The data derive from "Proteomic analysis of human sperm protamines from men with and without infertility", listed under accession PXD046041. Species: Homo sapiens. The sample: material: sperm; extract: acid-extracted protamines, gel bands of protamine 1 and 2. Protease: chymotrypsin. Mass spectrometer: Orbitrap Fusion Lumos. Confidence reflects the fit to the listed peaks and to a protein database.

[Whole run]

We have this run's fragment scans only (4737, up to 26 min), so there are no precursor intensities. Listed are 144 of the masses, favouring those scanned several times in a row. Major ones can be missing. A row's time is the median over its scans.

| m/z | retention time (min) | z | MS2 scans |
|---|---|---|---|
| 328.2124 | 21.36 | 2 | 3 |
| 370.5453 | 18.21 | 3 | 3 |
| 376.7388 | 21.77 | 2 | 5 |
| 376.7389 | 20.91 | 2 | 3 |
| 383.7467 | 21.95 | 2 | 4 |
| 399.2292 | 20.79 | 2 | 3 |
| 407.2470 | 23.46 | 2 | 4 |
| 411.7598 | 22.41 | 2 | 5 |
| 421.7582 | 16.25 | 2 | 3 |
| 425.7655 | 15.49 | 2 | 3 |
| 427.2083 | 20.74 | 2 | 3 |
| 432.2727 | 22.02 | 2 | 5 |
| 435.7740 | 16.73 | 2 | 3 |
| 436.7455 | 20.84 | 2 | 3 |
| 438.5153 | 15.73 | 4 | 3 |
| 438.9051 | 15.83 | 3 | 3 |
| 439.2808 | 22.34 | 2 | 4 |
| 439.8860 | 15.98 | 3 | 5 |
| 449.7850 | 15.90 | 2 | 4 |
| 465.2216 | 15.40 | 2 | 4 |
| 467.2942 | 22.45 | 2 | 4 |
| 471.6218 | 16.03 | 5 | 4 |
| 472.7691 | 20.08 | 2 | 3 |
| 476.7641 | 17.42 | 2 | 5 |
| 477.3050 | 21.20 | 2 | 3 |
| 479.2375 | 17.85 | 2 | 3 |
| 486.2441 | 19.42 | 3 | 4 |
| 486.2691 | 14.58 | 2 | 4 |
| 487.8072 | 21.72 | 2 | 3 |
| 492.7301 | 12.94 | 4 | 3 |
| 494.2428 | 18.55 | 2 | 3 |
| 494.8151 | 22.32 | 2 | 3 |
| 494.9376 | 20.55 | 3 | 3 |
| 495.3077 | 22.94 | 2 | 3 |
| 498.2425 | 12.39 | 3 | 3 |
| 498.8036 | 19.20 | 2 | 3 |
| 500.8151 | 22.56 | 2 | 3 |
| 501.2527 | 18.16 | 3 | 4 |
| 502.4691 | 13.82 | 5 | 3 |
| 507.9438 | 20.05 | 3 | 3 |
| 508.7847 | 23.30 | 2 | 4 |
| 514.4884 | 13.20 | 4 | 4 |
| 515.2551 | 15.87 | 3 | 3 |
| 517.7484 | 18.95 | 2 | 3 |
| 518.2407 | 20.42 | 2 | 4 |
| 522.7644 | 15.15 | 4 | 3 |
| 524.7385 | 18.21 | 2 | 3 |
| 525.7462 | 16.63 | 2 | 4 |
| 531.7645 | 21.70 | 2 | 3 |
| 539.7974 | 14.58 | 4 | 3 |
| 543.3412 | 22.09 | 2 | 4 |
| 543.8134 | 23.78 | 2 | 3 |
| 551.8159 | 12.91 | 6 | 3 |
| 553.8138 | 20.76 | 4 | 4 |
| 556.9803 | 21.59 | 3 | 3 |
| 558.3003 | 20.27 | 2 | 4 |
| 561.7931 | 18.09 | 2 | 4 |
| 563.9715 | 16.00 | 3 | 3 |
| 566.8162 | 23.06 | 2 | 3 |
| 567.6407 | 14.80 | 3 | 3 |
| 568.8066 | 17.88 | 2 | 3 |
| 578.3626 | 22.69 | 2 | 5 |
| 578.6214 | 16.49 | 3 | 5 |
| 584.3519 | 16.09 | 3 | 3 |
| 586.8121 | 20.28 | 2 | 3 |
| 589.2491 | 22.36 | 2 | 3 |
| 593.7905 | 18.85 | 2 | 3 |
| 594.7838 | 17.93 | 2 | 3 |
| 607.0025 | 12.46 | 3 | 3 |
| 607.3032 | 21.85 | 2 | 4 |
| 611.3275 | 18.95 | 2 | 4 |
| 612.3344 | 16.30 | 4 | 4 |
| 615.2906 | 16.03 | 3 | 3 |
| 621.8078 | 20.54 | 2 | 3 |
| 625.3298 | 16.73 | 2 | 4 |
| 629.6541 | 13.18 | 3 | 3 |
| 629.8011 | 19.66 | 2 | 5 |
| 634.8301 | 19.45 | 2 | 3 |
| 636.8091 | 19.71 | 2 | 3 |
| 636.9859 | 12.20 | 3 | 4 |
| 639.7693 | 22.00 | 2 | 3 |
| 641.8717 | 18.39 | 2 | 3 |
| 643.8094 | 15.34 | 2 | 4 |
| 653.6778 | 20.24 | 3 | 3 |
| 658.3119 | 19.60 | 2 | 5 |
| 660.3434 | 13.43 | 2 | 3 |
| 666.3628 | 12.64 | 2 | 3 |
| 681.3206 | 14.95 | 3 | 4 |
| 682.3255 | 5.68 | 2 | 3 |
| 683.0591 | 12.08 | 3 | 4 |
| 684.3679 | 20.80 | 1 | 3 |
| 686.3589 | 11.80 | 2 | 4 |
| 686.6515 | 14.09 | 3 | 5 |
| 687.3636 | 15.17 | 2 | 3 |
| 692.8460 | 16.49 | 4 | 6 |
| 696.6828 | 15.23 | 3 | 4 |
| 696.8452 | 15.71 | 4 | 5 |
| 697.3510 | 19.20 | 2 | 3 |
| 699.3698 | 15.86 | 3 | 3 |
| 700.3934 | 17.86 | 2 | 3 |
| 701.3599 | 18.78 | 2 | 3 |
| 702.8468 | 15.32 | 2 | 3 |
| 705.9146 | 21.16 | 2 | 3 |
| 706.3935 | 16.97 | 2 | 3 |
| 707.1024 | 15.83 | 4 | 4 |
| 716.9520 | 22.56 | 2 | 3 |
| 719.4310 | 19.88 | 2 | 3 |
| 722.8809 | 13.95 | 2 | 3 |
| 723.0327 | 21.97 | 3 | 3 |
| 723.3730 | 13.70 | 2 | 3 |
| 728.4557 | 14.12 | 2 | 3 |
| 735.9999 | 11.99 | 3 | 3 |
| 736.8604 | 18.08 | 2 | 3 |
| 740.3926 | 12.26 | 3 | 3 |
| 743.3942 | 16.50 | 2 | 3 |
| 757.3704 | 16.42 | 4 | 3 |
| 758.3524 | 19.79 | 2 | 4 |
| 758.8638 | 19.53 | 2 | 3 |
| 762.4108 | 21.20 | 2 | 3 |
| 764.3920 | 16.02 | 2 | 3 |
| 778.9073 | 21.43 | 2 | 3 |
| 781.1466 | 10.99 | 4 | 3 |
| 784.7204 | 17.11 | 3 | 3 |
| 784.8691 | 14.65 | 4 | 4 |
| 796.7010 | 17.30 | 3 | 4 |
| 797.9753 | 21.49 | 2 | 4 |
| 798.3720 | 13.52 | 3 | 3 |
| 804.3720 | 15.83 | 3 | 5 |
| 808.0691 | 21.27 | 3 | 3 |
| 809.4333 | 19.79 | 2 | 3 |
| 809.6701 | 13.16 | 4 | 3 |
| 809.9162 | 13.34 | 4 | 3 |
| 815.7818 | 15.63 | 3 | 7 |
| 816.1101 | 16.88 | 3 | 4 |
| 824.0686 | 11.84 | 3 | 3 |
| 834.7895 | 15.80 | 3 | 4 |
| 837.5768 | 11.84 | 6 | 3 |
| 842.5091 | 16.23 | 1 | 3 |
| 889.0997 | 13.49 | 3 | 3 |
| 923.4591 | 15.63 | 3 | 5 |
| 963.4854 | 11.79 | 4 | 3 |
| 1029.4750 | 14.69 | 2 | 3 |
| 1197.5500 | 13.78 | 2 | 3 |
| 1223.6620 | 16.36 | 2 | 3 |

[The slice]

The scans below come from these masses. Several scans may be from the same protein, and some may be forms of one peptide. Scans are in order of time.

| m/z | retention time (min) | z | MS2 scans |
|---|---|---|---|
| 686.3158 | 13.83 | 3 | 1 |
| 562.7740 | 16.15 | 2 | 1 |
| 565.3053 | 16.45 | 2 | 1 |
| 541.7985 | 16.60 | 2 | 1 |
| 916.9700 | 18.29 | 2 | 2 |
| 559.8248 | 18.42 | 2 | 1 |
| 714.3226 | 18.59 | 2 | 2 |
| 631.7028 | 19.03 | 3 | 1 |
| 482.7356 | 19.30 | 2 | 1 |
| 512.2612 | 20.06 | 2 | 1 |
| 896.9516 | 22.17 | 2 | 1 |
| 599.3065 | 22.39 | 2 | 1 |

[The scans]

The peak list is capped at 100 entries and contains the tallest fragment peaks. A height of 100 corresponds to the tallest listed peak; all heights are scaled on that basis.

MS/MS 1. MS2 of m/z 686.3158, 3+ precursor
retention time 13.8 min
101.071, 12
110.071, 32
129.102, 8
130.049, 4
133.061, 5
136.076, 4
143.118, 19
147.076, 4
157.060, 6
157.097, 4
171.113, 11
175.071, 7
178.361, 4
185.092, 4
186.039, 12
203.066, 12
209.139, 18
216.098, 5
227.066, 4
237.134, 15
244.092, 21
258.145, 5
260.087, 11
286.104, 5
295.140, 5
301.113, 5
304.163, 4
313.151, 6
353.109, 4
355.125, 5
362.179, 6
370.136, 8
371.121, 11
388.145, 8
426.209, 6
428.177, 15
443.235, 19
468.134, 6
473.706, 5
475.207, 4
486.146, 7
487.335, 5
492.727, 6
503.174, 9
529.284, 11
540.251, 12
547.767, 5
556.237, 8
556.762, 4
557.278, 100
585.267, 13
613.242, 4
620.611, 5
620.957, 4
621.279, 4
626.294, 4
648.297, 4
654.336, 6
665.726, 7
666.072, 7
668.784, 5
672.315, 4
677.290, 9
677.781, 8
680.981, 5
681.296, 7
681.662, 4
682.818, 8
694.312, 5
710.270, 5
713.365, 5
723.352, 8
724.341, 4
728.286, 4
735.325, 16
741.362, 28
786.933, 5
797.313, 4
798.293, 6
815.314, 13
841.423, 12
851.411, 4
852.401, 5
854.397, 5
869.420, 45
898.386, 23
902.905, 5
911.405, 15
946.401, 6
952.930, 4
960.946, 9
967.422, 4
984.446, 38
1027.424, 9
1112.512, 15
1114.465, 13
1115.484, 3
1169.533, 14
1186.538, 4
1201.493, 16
Interpreted peaks: nothing assigned
Peptide: no peptide assigned

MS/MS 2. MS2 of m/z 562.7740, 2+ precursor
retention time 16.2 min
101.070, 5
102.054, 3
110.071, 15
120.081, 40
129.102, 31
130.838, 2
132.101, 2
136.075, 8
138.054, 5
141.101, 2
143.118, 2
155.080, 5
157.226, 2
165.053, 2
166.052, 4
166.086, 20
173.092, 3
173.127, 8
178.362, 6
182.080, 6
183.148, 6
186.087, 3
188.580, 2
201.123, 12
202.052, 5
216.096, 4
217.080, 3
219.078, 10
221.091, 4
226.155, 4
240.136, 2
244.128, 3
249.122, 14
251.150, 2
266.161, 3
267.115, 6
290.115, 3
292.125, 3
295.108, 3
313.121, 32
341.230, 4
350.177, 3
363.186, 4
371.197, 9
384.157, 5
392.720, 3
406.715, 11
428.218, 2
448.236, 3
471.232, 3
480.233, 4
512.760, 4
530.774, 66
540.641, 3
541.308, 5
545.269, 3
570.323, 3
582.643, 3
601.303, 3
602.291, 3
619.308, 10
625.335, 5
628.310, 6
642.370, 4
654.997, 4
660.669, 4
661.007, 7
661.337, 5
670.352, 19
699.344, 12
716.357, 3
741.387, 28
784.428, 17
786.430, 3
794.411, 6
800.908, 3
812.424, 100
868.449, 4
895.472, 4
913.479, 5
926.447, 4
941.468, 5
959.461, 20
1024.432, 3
Interpreted peaks:
102.05: imm E
120.08: imm F
166.09: y1
219.08: AM(+15.99) internal
249.12: y2-CH4SO
290.12: AAM(+15.99) internal
295.11: y2-H2O
313.12: y2
341.23: b3
371.20: b7++
384.16: y3
406.72: b8++
471.23: b9-H2O++
480.23: b9++
530.77: p-CH4SO++
541.31: b5
670.35: b6
741.39: b7
784.43: a8
794.41: b8-H2O
812.42: b8
959.46: b9
Peptide: IAREAEAAM(+15.99)F [99%]
Protein: a variant or close relative of Pyruvate kinase PKM (PKM, P14618)

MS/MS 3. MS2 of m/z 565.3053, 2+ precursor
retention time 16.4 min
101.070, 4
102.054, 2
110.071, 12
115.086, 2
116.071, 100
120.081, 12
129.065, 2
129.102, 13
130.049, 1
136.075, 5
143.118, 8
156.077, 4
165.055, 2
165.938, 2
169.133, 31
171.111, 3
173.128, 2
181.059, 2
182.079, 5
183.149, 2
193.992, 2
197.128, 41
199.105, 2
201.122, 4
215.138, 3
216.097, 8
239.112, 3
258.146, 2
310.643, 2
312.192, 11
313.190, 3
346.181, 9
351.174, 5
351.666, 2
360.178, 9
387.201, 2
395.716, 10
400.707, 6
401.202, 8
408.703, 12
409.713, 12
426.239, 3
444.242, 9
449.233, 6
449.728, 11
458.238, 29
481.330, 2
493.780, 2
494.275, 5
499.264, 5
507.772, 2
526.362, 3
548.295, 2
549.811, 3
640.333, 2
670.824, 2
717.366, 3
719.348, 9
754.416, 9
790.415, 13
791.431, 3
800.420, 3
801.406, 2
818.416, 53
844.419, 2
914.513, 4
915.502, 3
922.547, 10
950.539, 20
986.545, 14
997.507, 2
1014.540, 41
Interpreted peaks:
116.07: y1
197.13: y2-H2O
215.14: y2
216.10: b2
310.64: b5++
312.19: y3
351.17: b6-H2O++
351.67: b6-NH3++
360.18: b6++
400.71: b7-H2O++
401.20: b7-NH3++
409.71: b7++
449.23: b8-H2O++
449.73: b8-NH3++
458.24: b8++
499.26: b9-NH3++
507.77: b9++
719.35: b6
754.42: b7-CH4SO
818.42: b7
914.51: y8
950.54: b9-CH4SO
986.55: a9
997.51: b9-NH3
1014.54: b9
Peptide: TNTM(+15.99)RVVPVP [99%]
Protein: Pyruvate kinase PKM (PKM, P14618)

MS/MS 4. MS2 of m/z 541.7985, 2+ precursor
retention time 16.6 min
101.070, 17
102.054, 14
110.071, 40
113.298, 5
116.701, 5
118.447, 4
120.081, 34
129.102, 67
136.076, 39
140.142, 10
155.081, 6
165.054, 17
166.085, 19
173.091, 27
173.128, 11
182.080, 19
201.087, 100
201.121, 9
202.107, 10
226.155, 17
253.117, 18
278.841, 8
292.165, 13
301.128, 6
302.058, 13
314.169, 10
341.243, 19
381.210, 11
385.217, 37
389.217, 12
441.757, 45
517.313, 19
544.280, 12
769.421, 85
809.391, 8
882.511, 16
Interpreted peaks:
102.05: imm E
120.08: imm F
136.08: imm Y
166.09: y1
173.09: a2
201.09: b2
226.16: PK internal
253.12: y2
292.17: KY internal
314.17: b3
381.21: y3
385.22: y6++
389.22: PKY internal
441.76: y7++
517.31: PKYK internal
544.28: y4
769.42: y6
882.51: y7
Peptide: AELPKYKSF [98%]
Protein: Myozenin-1 (MYOZ1, Q9NP98)

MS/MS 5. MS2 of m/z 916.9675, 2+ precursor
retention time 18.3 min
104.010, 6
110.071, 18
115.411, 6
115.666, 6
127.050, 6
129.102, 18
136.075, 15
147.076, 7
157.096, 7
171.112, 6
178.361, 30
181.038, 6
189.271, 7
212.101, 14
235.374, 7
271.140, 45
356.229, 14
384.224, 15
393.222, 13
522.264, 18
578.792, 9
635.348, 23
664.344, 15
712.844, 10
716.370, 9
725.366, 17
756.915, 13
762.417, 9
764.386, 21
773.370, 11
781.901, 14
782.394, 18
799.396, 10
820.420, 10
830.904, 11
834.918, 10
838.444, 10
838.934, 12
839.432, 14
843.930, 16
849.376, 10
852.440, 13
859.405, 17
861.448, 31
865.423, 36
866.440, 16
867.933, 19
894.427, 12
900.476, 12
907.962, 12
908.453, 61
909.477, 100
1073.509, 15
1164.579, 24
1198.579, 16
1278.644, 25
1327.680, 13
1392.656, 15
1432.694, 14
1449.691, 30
Interpreted peaks:
129.10: a2
157.10: b2
271.14: b3
356.23: a4
384.22: b4
393.22: y3
522.26: y4
635.35: y5
725.37: y13++
764.39: y6
781.90: y14++
838.93: y15++
839.43: y15++ iso1
907.96: p-H2O++
908.45: p-NH3++
1164.58: y10
1198.58: b12
1278.64: y11
1432.69: y13-NH3
1449.69: y13
Peptide: VGNLGNNGNKTELERAF [99%]
Protein: Serine/arginine-rich splicing factor 3 (SRSF3, P84103)

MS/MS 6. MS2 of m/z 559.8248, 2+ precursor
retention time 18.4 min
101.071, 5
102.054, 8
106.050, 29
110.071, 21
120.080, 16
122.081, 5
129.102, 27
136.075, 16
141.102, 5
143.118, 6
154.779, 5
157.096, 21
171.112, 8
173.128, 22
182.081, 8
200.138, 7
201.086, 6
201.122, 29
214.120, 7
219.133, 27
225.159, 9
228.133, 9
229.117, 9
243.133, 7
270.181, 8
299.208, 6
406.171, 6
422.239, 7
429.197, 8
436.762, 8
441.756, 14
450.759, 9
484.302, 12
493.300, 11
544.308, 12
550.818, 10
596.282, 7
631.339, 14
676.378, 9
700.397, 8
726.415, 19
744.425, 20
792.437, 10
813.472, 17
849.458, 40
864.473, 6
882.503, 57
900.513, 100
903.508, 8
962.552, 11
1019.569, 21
Interpreted peaks:
106.05: y1
129.10: a2
143.12: GL-CO internal
157.10: b2
171.11: GL internal
201.12: y2-H2O
219.13: y2
228.13: GLG internal
270.18: b3
441.76: b10-H2O++
450.76: b10++
550.82: p-H2O++
700.40: b8
792.44: y8
813.47: b9
849.46: y9
882.50: b10-H2O
900.51: b10
962.55: y10
1019.57: y11
Peptide: VGLGGTKSISIS [99%]
Protein: Keratin, type II cytoskeletal 2 epidermal (KRT2, P35908) (or a close relative), a common contaminant

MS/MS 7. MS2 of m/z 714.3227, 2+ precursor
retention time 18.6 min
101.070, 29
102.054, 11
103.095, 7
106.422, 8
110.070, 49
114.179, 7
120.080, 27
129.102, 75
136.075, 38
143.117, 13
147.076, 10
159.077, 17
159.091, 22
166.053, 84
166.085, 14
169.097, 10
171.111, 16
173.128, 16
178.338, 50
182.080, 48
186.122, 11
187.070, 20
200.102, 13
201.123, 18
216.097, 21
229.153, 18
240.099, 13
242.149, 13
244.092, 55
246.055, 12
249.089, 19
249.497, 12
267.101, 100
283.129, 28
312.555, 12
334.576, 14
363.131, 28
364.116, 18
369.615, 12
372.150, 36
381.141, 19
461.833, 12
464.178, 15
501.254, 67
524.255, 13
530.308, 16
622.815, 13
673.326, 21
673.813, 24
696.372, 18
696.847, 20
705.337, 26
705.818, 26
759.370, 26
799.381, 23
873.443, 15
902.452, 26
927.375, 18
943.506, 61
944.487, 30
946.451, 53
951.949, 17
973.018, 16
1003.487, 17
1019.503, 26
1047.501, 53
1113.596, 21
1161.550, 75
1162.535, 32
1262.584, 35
Interpreted peaks:
102.05: y1-CH4SO
120.08: imm F
159.08: b2
159.09: imm W
166.05: y1
249.09: y2-H2O
267.10: y2
363.13: y3-H2O
364.12: y3-NH3
381.14: y3
464.18: y4-H2O
501.25: b4
524.26: b10++
705.82: p-NH3++
799.38: b8
927.38: y9
946.45: b9
1019.50: a10
1047.50: b10
1161.55: b11
1262.58: b12
Peptide: TGWRPGSGFTNTM(+15.99) [99%]
Protein: Pyruvate kinase PKM (PKM, P14618)

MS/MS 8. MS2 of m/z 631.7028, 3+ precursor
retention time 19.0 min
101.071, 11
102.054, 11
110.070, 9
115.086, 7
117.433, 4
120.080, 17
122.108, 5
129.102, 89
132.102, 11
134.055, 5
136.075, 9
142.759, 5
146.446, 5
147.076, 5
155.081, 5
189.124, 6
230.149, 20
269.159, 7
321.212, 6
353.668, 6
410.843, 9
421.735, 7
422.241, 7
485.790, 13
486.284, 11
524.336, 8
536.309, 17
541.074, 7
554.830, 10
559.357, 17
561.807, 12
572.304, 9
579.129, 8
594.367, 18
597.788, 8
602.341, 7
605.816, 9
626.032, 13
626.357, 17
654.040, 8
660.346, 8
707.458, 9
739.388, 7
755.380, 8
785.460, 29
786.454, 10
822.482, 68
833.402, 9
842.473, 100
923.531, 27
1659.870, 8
Interpreted peaks:
102.05: imm E
132.10: y1
155.08: GP internal
189.12: y2
230.15: TK internal
421.74: y8++
422.24: y8++ iso1
485.79: y9++
536.31: y10++
554.83: b11++
559.36: y5
594.37: b6
626.03: p-NH3+++
707.46: b7
785.46: y7
822.48: b8
842.47: y8
923.53: b9
Peptide: RPVAVALDTKGPEIRTGL [99%]
Protein: Pyruvate kinase PKM (PKM, P14618)

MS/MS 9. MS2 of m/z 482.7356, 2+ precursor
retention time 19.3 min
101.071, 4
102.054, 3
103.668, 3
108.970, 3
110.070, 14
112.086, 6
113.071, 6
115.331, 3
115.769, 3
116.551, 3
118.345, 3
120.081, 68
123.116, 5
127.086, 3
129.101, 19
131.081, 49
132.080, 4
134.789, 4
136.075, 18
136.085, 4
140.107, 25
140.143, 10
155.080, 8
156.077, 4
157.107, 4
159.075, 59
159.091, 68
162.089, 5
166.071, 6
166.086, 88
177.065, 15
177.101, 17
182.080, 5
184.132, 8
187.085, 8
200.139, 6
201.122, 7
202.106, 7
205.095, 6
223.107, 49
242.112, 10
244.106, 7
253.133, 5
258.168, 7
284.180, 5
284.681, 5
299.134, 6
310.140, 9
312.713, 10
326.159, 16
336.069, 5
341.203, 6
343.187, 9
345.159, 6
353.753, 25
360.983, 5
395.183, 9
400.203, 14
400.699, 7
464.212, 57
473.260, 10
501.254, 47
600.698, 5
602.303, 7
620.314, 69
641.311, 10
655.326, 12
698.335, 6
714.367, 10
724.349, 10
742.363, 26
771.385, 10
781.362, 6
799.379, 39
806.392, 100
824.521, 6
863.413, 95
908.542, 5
Relative to scan 7, the neutral mass is about 463.17 Da lighter. The peaks in common include scan 7's b2, b4 and b8. Shifted by that mass: that scan's y9 to 464.21 (y5 here).
Interpreted peaks:
112.09: imm R-NH3
120.08: imm F
127.09: PG-CO internal
131.08: a2
155.08: PG internal
159.08: b2
159.09: imm W
166.09: y1
205.10: y2-H2O
223.11: y2
242.11: PGS internal
244.11: GW internal
299.13: PGSG internal
310.14: y3
343.19: WR internal
345.16: b3
395.18: y7-NH3++
464.21: y5
473.26: a4
501.25: b4
602.30: y6-H2O
620.31: y6
655.33: b6
714.37: a7
724.35: b7-H2O
742.36: b7
771.39: a8
781.36: b8-H2O
799.38: b8
806.39: y7
863.41: y8
Peptide: TGWRPGSGF [99%]
Protein: Pyruvate kinase PKM (PKM, P14618)

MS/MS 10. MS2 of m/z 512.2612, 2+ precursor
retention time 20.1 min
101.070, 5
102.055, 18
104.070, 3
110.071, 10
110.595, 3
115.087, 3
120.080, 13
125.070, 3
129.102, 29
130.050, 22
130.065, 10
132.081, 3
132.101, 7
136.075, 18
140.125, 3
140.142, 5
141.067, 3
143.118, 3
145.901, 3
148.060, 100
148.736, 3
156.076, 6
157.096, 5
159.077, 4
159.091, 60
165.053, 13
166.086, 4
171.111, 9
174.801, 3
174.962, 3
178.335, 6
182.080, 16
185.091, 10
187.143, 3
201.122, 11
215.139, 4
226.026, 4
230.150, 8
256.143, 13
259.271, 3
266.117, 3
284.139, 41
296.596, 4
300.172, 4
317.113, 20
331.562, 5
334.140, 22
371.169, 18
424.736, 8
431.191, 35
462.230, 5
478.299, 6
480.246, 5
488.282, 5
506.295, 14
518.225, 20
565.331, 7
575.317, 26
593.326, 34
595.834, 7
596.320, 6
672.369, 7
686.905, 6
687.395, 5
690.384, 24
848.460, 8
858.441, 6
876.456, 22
Interpreted peaks:
102.06: imm E
130.05: y1-H2O
136.08: imm Y
148.06: y1
157.10: SP-CO internal
159.09: imm W
185.09: SP internal
201.12: IS internal
230.15: b2
256.14: PW-CO internal
284.14: PW internal
334.14: y2
371.17: SPW internal
431.19: y3
478.30: a4
488.28: b4-H2O
506.30: b4
518.23: y4
565.33: a5
575.32: b5-H2O
593.33: b5
672.37: b6-H2O
690.38: b6
848.46: a7
858.44: b7-H2O
876.46: b7
Peptide: KTYISPWE [99%]
Protein: Myozenin-1 (MYOZ1, Q9NP98)

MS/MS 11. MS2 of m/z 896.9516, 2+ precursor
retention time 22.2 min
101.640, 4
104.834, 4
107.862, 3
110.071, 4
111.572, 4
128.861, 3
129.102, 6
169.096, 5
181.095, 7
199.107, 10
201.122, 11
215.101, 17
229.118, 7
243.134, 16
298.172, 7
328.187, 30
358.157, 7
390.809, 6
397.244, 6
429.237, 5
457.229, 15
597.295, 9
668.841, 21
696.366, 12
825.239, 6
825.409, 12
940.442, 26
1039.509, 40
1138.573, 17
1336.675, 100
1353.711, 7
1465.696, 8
Interpreted peaks:
181.10: PT-H2O internal
199.11: PT internal
201.12: TV internal
215.10: b2
229.12: DL internal
243.13: LE internal
328.19: b3
397.24: PTVV internal
429.24: a4
457.23: b4
597.30: y5
668.84: y12++
696.37: y6
825.41: y7
940.44: y8
1039.51: y9
1138.57: y10
1336.68: y12
Peptide: VDLEPTVVDEVRTGTY [99%]
Protein: Tubulin alpha-3C chain (TUBA3C, P0DPH7) (or a close relative)

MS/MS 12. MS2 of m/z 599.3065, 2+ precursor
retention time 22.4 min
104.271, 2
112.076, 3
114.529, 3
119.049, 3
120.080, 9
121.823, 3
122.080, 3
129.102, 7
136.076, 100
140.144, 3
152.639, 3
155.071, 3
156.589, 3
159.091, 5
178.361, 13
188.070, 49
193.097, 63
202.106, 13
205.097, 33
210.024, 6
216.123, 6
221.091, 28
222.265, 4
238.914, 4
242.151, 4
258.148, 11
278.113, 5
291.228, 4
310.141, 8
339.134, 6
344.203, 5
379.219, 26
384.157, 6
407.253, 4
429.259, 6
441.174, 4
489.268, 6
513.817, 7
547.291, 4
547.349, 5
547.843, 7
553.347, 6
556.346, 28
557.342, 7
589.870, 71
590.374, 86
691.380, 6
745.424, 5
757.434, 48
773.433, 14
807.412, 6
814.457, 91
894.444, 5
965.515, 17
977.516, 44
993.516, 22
Interpreted peaks:
136.08: imm Y
159.09: imm W
193.10: a2
205.10: y1
221.09: b2
379.22: y6++
384.16: b3
441.17: b4
489.27: y8++
547.29: y4
553.35: PLRSV internal
757.43: y6
807.41: b7
814.46: y7
894.44: b8
965.52: a9
977.52: y8
993.52: b9
Peptide: GYYGPLRSVW [99%]
Protein: Serine/arginine-rich splicing factor 3 (SRSF3, P84103)

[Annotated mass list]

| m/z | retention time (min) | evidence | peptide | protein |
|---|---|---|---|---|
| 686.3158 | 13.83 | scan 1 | no label | - |
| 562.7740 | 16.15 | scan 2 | IAREAEAAM(+15.99)F | a variant or close relative of PKM |
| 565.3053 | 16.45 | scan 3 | TNTM(+15.99)RVVPVP | PKM |
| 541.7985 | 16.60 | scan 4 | AELPKYKSF | MYOZ1 |
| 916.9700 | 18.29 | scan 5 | VGNLGNNGNKTELERAF | SRSF3 |
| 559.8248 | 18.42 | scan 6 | VGLGGTKSISIS | KRT2 (or a close relative), a contaminant |
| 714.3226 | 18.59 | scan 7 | TGWRPGSGFTNTM(+15.99) | PKM |
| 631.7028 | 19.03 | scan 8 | RPVAVALDTKGPEIRTGL | PKM |
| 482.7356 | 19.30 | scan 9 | TGWRPGSGF | PKM |
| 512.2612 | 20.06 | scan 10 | KTYISPWE | MYOZ1 |
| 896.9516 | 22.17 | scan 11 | VDLEPTVVDEVRTGTY | TUBA3C (or a close relative) |
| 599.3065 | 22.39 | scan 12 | GYYGPLRSVW | SRSF3 |

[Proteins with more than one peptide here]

- Scans 2, 3, 7, 8 and 9: 5 peptides of Pyruvate kinase PKM (PKM, P14618) or of its close relatives.
- Scans 4 and 10: 2 peptides of Myozenin-1 (MYOZ1, Q9NP98). These scans cover residues 182-189 and 213-221 of its 299 residues.
- Scans 5 and 12: 2 peptides of Serine/arginine-rich splicing factor 3 (SRSF3, P84103). These scans cover residues 14-40 of its 164 residues.